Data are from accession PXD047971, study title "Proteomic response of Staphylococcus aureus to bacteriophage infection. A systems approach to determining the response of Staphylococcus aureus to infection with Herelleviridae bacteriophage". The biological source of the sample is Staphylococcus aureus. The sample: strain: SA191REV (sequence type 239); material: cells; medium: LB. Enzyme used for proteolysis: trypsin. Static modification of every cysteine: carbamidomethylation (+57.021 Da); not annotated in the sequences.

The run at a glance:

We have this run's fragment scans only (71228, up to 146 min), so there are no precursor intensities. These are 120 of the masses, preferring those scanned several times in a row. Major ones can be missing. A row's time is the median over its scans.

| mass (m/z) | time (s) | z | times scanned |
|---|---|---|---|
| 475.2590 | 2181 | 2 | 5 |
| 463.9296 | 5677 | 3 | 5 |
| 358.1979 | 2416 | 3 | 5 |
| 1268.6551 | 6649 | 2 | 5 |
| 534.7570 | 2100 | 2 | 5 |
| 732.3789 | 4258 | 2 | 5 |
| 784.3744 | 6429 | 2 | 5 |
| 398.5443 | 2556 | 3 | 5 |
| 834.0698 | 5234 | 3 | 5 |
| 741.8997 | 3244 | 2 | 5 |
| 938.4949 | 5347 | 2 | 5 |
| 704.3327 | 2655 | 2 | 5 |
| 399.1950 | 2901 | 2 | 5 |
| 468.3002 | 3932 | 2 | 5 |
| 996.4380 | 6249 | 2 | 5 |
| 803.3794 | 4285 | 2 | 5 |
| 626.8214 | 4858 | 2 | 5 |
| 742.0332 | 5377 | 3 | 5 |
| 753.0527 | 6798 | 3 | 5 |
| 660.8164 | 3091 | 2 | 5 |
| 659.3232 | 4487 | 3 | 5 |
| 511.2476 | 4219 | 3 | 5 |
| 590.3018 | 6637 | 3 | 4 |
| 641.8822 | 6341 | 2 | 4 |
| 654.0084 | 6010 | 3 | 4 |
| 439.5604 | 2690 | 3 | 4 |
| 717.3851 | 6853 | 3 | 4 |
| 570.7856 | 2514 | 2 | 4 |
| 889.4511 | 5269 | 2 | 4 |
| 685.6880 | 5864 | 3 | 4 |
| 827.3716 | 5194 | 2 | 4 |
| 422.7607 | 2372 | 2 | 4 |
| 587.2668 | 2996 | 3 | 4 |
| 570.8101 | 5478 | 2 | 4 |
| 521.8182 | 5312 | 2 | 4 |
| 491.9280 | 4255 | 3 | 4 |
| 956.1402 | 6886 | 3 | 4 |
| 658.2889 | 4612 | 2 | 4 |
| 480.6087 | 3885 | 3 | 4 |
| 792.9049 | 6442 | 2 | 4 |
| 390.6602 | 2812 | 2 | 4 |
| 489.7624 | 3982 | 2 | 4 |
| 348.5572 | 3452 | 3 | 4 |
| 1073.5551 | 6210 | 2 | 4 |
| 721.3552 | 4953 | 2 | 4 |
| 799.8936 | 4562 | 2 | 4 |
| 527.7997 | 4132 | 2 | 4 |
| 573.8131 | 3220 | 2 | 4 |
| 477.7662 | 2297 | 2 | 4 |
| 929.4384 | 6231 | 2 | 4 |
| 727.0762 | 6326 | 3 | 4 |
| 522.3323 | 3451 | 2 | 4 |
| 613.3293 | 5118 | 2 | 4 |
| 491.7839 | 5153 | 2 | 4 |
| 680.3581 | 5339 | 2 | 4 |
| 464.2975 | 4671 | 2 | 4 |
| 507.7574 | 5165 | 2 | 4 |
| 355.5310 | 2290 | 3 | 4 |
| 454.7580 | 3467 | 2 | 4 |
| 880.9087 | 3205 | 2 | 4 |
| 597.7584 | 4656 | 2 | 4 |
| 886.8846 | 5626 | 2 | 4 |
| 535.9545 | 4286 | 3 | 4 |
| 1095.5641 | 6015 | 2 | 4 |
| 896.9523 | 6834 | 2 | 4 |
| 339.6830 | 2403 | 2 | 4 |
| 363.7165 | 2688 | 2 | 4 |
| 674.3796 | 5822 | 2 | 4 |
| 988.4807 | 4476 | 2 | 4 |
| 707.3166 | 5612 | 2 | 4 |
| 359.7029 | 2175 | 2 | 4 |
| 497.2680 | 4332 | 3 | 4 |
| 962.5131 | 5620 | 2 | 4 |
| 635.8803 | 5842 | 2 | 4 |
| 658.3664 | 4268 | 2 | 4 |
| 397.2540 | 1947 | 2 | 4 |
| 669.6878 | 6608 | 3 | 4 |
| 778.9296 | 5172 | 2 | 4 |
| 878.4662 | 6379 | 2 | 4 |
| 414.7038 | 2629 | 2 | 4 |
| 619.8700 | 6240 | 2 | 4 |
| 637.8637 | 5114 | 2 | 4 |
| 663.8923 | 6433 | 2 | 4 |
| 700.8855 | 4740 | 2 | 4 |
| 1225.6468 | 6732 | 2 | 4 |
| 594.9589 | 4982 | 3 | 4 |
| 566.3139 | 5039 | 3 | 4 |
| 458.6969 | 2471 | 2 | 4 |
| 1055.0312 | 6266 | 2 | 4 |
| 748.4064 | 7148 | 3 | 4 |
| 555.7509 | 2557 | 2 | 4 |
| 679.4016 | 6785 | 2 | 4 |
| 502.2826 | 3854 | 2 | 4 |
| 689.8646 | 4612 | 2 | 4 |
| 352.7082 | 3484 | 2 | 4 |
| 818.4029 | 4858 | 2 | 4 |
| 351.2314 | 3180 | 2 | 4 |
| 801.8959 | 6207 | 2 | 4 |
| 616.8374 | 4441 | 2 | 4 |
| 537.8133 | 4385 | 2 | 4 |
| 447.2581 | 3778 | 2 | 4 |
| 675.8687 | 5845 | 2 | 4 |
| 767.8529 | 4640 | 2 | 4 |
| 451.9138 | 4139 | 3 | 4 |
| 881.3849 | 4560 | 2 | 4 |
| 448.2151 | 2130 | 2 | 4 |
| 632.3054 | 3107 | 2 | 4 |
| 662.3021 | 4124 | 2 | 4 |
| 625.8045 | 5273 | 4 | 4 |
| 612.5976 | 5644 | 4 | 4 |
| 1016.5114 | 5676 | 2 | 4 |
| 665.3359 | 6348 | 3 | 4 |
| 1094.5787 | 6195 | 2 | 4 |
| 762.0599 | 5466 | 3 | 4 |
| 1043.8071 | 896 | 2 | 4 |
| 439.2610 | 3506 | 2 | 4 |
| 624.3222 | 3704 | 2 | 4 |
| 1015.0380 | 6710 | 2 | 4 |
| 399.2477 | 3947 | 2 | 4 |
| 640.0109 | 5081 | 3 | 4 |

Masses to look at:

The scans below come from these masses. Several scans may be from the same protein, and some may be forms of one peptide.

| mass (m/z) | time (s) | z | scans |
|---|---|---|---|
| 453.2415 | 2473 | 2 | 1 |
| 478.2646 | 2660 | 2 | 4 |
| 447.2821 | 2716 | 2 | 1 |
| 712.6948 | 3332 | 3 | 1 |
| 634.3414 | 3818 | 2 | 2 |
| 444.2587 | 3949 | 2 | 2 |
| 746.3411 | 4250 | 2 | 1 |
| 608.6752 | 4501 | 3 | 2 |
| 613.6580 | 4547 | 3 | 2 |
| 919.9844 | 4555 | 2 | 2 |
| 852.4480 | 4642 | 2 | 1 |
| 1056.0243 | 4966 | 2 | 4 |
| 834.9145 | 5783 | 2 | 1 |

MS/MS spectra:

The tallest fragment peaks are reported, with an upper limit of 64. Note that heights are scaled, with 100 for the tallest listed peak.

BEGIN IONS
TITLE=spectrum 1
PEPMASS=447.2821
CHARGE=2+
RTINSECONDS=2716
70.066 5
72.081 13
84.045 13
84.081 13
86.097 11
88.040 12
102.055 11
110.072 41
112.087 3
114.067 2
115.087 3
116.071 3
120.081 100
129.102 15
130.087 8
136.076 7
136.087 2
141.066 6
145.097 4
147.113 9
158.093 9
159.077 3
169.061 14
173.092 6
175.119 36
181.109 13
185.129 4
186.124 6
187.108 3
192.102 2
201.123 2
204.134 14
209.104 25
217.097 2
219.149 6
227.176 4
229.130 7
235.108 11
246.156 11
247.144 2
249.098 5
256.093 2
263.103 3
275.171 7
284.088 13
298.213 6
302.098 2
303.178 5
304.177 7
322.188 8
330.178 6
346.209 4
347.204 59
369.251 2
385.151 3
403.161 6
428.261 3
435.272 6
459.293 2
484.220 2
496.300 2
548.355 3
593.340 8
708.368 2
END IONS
Proposed peptide: HAIILAAGK 99%
Peak labels: 84.081 (imm(K-NH3)) | 86.097 (imm(L/I)) | 110.072 (imm(H)) | 129.102 (y_1-H2O) | 130.087 (y_1-NH3) | 147.113 (y_1) | 181.109 (a_2) | 186.124 (y_2-H2O) | 187.108 (y_2-NH3) | 204.134 (y_2) | 209.104 (b_2) | 275.171 (y_3) | 298.213 (int. AII) | 304.177 (b_3-H2O) | 322.188 (b_3) | 346.209 (y_4) | 369.251 (int. ILAA) | 435.272 (b_4) | 459.293 (y_5) | 548.355 (b_5)
Likely interfering peptide: EGDFVTAR, charge 2, m/z 447.72; its peaks: 175.119 (y_1) | 246.156 (y_2) | 302.098 (b_3) | 347.204 (y_3) | 593.340 (y_5) | 708.368 (y_6)

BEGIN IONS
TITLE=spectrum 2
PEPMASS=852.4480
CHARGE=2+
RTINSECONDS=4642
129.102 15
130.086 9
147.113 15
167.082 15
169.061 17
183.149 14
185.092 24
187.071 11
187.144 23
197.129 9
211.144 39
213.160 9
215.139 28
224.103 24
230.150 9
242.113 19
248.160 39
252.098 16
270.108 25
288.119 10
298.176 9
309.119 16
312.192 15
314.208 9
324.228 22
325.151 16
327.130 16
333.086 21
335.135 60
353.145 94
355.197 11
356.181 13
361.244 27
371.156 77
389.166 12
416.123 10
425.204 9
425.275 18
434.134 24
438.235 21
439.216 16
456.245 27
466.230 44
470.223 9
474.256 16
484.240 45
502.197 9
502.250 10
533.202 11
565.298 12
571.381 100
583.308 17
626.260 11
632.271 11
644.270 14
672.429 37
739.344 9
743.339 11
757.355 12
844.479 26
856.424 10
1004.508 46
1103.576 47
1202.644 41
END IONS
Proposed peptide: EGTTIVVCGDTPLITK 99%
Peak labels: 129.102 (y_1-H2O) | 130.086 (y_1-NH3) | 147.113 (y_1) | 169.061 (b_2-H2O) | 183.149 (int. PL-CO) | 187.071 (b_2) | 187.144 (int. TI-CO) | 197.129 (int. TI-H2O) | 211.144 (int. PL) | 213.160 (int. IV) | 215.139 (int. TI) | 230.150 (y_2-H2O) | 248.160 (y_2) | 270.108 (b_3-H2O) | 288.119 (b_3) | 312.192 (int. TPL) | 314.208 (int. TIV) | 324.228 (int. PLI) | 333.086 (int. CGD) | 361.244 (y_3) | 371.156 (b_4-H2O) | 389.166 (b_4) | 425.275 (int. TPLI) | 434.134 (int. CGDT) | 474.256 (a_5) | 484.240 (b_5-H2O) | 502.250 (b_5) | 571.381 (y_5) | 583.308 (b_6-H2O) | 672.429 (y_6) | 844.479 (y_8) | 1004.508 (y_9) | 1103.576 (y_10) | 1202.644 (y_11)

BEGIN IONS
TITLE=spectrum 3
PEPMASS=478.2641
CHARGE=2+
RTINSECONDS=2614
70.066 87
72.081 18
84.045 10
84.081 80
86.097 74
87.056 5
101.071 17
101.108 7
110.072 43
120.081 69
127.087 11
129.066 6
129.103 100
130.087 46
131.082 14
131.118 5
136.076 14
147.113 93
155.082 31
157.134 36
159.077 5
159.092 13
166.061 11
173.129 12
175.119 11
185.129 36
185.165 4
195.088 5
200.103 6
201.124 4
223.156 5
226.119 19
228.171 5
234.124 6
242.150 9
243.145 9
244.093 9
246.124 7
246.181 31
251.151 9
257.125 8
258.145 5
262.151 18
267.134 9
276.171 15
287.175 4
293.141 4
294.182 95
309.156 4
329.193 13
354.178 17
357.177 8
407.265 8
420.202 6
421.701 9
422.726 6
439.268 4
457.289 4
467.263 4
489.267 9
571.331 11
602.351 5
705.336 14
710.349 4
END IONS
Proposed peptide: PGAQLGADVK 99%
Peak labels: 70.066 (imm(P)) | 72.081 (imm(V)) | 84.045 (imm(Q-NH3)) | 84.081 (imm(K-NH3)) | 86.097 (imm(L/I)) | 101.071 (imm(Q)) | 101.108 (imm(K)) | 127.087 (a_2) | 129.103 (y_1-H2O) | 130.087 (y_1-NH3) | 147.113 (y_1) | 155.082 (b_2) | 226.119 (b_3) | 228.171 (y_2-H2O) | 242.150 (int. LGA) | 244.093 (int. GAD) | 246.181 (y_2) | 257.125 (int. GAQ) | 354.178 (b_4) | 357.177 (int. LGAD) | 439.268 (a_5) | 467.263 (b_5) | 489.267 (y_5) | 602.351 (y_6) | 710.349 (b_8)

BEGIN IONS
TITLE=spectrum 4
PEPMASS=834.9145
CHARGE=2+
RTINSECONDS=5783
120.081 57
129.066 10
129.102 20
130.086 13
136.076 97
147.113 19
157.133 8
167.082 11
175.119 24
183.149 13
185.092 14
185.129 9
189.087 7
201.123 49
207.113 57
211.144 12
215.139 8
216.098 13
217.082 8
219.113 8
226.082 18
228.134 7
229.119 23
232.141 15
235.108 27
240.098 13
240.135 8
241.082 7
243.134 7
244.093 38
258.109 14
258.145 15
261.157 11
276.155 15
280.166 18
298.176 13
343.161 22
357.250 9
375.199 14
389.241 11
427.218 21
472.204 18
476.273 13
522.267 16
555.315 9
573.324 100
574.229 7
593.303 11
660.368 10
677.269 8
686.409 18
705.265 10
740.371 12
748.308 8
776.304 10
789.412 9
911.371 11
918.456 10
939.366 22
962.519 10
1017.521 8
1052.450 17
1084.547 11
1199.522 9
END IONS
Proposed peptide: DINEISSGIFAFNNK 99%
Peak labels: 120.081 (imm(F)) | 129.102 (y_1-H2O) | 130.086 (y_1-NH3) | 147.113 (y_1) | 201.123 (a_2) | 229.119 (b_2) | 240.135 (int. SGI-H2O) | 258.145 (int. SGI) | 261.157 (y_2) | 343.161 (b_3) | 375.199 (y_3) | 472.204 (b_4) | 522.267 (y_4) | 593.303 (y_5) | 740.371 (y_6) | 1084.547 (y_10)

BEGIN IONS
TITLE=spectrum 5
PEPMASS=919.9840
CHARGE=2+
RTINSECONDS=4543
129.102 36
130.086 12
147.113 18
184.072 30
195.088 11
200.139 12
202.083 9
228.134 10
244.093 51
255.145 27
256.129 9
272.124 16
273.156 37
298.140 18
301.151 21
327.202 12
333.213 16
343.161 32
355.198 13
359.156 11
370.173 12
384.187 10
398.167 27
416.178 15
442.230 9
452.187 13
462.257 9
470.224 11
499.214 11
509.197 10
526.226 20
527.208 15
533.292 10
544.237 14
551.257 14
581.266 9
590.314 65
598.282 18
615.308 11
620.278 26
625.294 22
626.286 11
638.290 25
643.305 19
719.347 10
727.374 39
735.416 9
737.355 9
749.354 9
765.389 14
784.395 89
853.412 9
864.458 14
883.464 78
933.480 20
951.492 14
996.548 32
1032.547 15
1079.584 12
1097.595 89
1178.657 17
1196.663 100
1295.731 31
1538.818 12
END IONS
Proposed peptide: GSGVDQVVTIVGHGAESVK 99%
Peak labels: 129.102 (y_1-H2O) | 130.086 (y_1-NH3) | 147.113 (y_1) | 184.072 (b_3-H2O) | 195.088 (int. GH) | 200.139 (int. QV-CO) | 202.083 (b_3) | 228.134 (int. QV) | 244.093 (int. DQ) | 272.124 (int. GVD) | 273.156 (a_4) | 301.151 (b_4) | 327.202 (int. QVV) | 333.213 (y_3) | 343.161 (int. VDQ) | 359.156 (int. SGVD) | 398.167 (b_5-H2O) | 416.178 (b_5) | 442.230 (int. VDQV) | 462.257 (y_4) | 526.226 (b_6-H2O) | 527.208 (b_6-NH3) | 533.292 (y_5) | 544.237 (b_6) | 590.314 (y_6) | 615.308 (a_7) | 625.294 (b_7-H2O) | 643.305 (b_7) | 727.374 (y_7) | 784.395 (y_8) | 883.464 (y_9) | 996.548 (y_10) | 1079.584 (y_11-H2O) | 1097.595 (y_11) | 1178.657 (y_12-H2O) | 1196.663 (y_12) | 1295.731 (y_13) | 1538.818 (y_15)

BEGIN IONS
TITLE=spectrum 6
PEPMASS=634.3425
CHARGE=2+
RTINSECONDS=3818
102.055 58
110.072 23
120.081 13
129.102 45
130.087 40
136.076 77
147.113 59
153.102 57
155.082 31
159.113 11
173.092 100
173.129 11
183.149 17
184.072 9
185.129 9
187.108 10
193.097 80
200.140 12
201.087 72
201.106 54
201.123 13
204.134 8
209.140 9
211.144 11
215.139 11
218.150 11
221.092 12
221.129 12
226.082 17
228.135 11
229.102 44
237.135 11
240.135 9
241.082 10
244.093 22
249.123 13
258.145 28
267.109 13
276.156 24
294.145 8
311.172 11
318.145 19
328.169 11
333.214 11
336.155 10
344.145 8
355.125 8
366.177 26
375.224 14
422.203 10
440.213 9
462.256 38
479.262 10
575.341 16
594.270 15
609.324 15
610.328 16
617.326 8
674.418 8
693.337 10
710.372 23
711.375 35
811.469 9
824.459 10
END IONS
Proposed peptide: PMVEHVLESVK 99%
Peak labels: 102.055 (imm(E)) | 110.072 (imm(H)) | 129.102 (y_1-H2O) | 130.087 (y_1-NH3) | 147.113 (y_1) | 201.106 (a_2) | 229.102 (b_2) | 328.169 (b_3) | 333.214 (y_3) | 366.177 (int. VEH) | 462.256 (y_4) | 479.262 (int. EHVL) | 575.341 (y_5) | 594.270 (b_5) | 693.337 (b_6) | 811.469 (y_7)

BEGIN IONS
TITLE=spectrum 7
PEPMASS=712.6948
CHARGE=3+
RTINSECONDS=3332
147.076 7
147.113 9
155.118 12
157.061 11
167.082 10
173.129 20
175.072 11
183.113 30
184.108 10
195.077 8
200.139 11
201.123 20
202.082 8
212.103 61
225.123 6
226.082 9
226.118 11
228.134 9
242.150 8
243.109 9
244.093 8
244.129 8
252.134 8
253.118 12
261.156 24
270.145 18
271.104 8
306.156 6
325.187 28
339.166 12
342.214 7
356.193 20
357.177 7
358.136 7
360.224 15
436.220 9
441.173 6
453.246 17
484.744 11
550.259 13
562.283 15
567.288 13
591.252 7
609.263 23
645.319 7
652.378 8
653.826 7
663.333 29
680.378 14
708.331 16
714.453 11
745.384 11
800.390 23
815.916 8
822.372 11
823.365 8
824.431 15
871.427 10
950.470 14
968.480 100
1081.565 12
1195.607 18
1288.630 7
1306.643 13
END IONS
Proposed peptide: not identified

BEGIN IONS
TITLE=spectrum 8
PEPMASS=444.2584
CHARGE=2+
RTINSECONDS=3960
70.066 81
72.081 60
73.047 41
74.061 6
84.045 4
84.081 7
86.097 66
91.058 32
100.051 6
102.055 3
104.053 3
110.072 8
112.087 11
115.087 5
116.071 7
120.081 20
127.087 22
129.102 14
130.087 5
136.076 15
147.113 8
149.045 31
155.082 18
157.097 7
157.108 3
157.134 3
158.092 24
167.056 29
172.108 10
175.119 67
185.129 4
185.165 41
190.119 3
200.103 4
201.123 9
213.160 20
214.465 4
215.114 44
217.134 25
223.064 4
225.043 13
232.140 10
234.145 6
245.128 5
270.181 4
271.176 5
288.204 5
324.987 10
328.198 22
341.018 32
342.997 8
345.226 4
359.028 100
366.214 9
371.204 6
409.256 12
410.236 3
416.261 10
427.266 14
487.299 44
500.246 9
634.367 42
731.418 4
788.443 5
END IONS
Proposed peptide: VGPFAQLR 99%
Peak labels: 70.066 (imm(P)) | 72.081 (imm(V)) | 84.045 (imm(Q-NH3)) | 86.097 (imm(L/I)) | 112.087 (imm(R-NH3)) | 120.081 (imm(F)) | 129.102 (a_2) | 157.097 (b_2) | 157.108 (y_1-H2O) | 158.092 (y_1-NH3) | 175.119 (y_1) | 271.176 (y_2-NH3) | 288.204 (y_2) | 366.214 (y_6++) | 416.261 (y_3) | 487.299 (y_4) | 634.367 (y_5) | 731.418 (y_6) | 788.443 (y_7)

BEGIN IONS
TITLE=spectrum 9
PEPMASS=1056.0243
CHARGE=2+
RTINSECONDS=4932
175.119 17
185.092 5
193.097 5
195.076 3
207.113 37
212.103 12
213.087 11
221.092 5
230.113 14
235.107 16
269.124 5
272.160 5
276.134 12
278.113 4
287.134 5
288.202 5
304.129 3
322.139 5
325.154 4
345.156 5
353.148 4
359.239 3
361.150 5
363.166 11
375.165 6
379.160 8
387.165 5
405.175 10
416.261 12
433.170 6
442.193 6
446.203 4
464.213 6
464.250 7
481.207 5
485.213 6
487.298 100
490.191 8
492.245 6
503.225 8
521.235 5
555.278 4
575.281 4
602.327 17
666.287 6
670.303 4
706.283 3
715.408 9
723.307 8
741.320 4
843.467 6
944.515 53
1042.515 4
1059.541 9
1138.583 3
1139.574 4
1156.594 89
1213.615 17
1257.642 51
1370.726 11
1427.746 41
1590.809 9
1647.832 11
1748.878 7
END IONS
Proposed peptide: no peptide assigned

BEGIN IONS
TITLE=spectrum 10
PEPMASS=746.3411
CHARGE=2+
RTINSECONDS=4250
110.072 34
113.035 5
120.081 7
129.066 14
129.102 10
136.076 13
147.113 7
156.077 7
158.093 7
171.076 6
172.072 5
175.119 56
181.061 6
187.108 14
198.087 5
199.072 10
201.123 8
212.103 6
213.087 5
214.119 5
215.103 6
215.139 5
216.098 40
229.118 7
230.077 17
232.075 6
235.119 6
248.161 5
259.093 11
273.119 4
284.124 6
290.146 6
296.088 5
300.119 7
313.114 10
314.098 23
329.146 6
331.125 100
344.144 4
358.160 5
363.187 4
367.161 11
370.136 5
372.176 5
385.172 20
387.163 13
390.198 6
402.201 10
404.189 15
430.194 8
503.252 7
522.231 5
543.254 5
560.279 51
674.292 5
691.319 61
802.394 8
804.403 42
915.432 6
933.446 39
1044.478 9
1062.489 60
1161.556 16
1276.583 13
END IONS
Proposed peptide: TNDVEEIMGVNDR 99%
Peak labels: 158.093 (y_1-NH3) | 175.119 (y_1) | 187.108 (int. DV-CO) | 198.087 (b_2-H2O) | 199.072 (b_2-NH3) | 201.123 (int. VE-CO) | 214.119 (int. VN) | 215.103 (int. DV) | 216.098 (b_2) | 229.118 (int. VE) | 230.077 (int. ND) | 259.093 (int. EE) | 273.119 (y_2-NH3) | 290.146 (y_2) | 313.114 (b_3-H2O) | 314.098 (b_3-NH3) | 329.146 (int. NDV) | 331.125 (b_3) | 344.144 (int. DVE) | 358.160 (int. VEE) | 372.176 (int. EEI) | 387.163 (y_3-NH3) | 402.201 (a_4) | 404.189 (y_3) | 430.194 (b_4) | 543.254 (y_5-NH3) | 560.279 (y_5) | 674.292 (y_6-NH3) | 691.319 (y_6) | 804.403 (y_7) | 915.432 (y_8-H2O) | 933.446 (y_8) | 1044.478 (y_9-H2O) | 1062.489 (y_9) | 1161.556 (y_10) | 1276.583 (y_11)

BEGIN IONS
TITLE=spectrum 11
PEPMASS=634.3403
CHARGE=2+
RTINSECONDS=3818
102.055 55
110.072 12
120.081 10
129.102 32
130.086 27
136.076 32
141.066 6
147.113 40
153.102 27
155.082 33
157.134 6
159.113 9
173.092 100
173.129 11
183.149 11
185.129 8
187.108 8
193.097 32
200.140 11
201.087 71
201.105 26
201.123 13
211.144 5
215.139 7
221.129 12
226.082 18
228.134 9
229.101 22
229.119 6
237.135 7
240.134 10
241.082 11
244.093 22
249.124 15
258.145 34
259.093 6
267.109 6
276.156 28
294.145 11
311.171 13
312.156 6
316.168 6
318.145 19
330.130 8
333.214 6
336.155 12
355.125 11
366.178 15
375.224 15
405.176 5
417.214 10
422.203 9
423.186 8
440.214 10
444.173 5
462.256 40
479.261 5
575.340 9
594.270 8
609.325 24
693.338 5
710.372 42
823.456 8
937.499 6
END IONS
The same precursor as scan 6 and at about the same time. Shared peaks include that scan's b_2, b_5, b_6, y_1, y_3, y_4 and y_5.
Proposed peptide: PMVEHVLESVK 99%
Peak labels: 102.055 (imm(E)) | 110.072 (imm(H)) | 129.102 (y_1-H2O) | 130.086 (y_1-NH3) | 147.113 (y_1) | 201.105 (a_2) | 229.101 (b_2) | 333.214 (y_3) | 462.256 (y_4) | 575.340 (y_5) | 594.270 (b_5) | 693.338 (b_6)

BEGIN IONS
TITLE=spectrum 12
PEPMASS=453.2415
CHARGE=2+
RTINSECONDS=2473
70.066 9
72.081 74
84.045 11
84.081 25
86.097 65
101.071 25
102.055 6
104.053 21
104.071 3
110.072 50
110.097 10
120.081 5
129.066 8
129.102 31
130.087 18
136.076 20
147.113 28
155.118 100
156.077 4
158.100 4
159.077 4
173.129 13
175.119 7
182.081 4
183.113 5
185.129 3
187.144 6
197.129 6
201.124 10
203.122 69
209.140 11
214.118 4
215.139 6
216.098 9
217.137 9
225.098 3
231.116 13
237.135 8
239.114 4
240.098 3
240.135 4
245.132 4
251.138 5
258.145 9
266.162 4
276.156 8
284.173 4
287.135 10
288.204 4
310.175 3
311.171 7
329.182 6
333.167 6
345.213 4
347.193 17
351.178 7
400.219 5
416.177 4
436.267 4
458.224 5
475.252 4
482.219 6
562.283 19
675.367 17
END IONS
Proposed peptide: VMLSQAEK 99%
Peak labels: 72.081 (imm(V)) | 84.045 (imm(E-H2O)) | 84.081 (imm(K-NH3)) | 86.097 (imm(L/I)) | 101.071 (imm(Q)) | 102.055 (imm(E)) | 104.053 (imm(M)) | 129.102 (y_1-H2O) | 130.087 (y_1-NH3) | 147.113 (y_1) | 173.129 (int. LS-CO) | 183.113 (int. LS-H2O) | 201.124 (int. LS) | 203.122 (a_2) | 216.098 (int. SQ) | 217.137 (int. ML-CO) | 231.116 (b_2) | 245.132 (int. ML) | 258.145 (y_2-H2O) | 276.156 (y_2) | 287.135 (int. SQA) | 329.182 (y_3-H2O) | 347.193 (y_3) | 400.219 (int. LSQA) | 416.177 (int. SQAE) | 458.224 (y_4-NH3) | 475.252 (y_4) | 562.283 (y_5) | 675.367 (y_6)

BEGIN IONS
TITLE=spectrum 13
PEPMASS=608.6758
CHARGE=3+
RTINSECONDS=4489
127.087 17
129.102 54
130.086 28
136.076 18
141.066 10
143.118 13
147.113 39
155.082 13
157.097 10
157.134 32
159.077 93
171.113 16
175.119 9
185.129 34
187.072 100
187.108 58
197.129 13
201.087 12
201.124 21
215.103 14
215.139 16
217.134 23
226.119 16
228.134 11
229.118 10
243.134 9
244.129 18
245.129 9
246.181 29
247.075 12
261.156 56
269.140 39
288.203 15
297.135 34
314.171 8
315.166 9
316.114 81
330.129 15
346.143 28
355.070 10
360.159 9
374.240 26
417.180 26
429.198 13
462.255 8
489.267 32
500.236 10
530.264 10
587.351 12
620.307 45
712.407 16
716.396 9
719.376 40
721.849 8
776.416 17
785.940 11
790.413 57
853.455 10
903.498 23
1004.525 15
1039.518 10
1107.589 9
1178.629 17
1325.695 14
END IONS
Relative to scan 3, this peptide measures about 868.49 Da heavier. Shared peaks include that scan's y_1, y_2 and y_5.
Proposed peptide: VGPFAQLRPGAQLGADVK 90%
Peak labels: 129.102 (a_2) | 130.086 (y_1-NH3) | 147.113 (y_1) | 157.097 (b_2) | 246.181 (y_2) | 489.267 (y_5) | 712.407 (y_14++) | 785.940 (y_15++)
Likely interfering peptide: ALVPSGASTGEHEAVELR, charge 3, m/z 608.32; its peaks: 175.119 (y_1) | 185.129 (b_2) | 288.203 (y_2) | 587.351 (y_5) | 716.396 (y_6) | 853.455 (y_7) | 1039.518 (y_9)

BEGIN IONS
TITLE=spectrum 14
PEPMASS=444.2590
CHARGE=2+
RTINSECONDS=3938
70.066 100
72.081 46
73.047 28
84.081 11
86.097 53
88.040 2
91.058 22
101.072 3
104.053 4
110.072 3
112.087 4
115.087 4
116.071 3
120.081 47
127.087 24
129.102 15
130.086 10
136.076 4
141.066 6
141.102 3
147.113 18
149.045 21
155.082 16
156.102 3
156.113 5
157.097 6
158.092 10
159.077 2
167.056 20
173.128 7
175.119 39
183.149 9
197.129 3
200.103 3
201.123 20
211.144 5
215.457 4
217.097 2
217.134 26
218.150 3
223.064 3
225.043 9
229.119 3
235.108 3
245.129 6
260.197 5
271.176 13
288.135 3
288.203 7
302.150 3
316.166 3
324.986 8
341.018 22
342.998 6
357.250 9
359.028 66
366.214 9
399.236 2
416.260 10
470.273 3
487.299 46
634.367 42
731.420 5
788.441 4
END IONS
The same precursor as scan 8 and at about the same time. Recurring here: scan 8's y_1, y_2, y_3, y_4, y_5, y_6, y_6++ and y_7.
Proposed peptide: VGPFAQLR 99%
Peak labels: 70.066 (imm(P)) | 72.081 (imm(V)) | 86.097 (imm(L/I)) | 101.072 (imm(Q)) | 112.087 (imm(R-NH3)) | 120.081 (imm(F)) | 127.087 (int. GP-CO) | 129.102 (a_2) | 155.082 (int. GP) | 157.097 (b_2) | 158.092 (y_1-NH3) | 175.119 (y_1) | 200.103 (int. AQ) | 217.134 (int. PF-CO) | 245.129 (int. PF) | 271.176 (y_2-NH3) | 288.203 (y_2) | 302.150 (int. GPF) | 316.166 (int. PFA) | 366.214 (y_6++) | 399.236 (y_3-NH3) | 416.260 (y_3) | 470.273 (y_4-NH3) | 487.299 (y_4) | 634.367 (y_5) | 731.420 (y_6) | 788.441 (y_7)

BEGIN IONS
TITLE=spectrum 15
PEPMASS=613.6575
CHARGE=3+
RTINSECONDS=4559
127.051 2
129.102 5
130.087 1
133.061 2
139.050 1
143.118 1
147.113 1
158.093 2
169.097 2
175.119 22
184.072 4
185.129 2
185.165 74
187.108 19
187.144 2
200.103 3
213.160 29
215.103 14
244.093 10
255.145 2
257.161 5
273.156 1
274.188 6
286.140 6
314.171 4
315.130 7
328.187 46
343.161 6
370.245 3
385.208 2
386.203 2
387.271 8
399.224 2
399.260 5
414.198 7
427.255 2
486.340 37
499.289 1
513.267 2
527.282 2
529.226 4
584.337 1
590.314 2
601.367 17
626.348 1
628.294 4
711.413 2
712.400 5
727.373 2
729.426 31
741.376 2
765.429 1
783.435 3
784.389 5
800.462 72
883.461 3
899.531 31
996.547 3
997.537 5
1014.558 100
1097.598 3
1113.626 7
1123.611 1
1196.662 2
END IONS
Same neutral mass as scan 5, in a different charge state and at about the same time. Shared peaks include scan 5's y_1, y_6, y_7, y_8, y_9, y_10, y_11 and y_12.
Proposed peptide: GSGVDQVVTIVGHGAESVK 90%
Peak labels: 127.051 (b_2-H2O) | 129.102 (y_1-H2O) | 130.087 (y_1-NH3) | 147.113 (y_1) | 184.072 (b_3-H2O) | 590.314 (y_6) | 712.400 (y_14++) | 727.373 (y_7) | 784.389 (y_8) | 883.461 (y_9) | 996.547 (y_10) | 1097.598 (y_11) | 1196.662 (y_12)
Likely interfering peptide: LVDVAQDVIVR, charge 2, m/z 613.86; its peaks: 175.119 (y_1) | 213.160 (b_2) | 274.188 (y_2) | 328.187 (b_3) | 387.271 (y_3) | 427.255 (b_4) | 486.340 (y_4) | 601.367 (y_5) | 626.348 (b_6) | 729.426 (y_6) | 741.376 (b_7) | 800.462 (y_7) | 899.531 (y_8) | 1014.558 (y_9) | 1113.626 (y_10)

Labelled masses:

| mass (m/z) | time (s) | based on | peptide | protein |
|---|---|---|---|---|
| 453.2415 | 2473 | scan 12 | VMLSQAEK | glmU |
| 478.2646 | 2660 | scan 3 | PGAQLGADVK | glmU |
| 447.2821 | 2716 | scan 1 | HAIILAAGK | glmU |
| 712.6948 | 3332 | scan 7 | unknown | - |
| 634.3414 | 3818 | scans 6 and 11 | PMVEHVLESVK | glmU |
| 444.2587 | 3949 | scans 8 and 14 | VGPFAQLR | glmU |
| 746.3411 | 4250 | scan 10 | TNDVEEIMGVNDR | glmU |
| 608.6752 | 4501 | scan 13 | VGPFAQLRPGAQLGADVK | glmU |
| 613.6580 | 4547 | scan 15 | GSGVDQVVTIVGHGAESVK | glmU |
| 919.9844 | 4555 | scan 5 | GSGVDQVVTIVGHGAESVK | glmU |
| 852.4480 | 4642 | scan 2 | EGTTIVVCGDTPLITK | glmU |
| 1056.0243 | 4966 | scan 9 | unknown | - |
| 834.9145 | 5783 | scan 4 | DINEISSGIFAFNNK | glmU |

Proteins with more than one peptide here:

- Scans 1, 2, 3, 4, 5, 6, 8, 10, 11, 12, 13, 14 and 15: 10 peptides of Bifunctional protein GlmU (glmU, Q99WA4). These scans cover residues 4-12, 31-60, 93-108, 164-178, 217-237 and 325-342 of its 450 residues.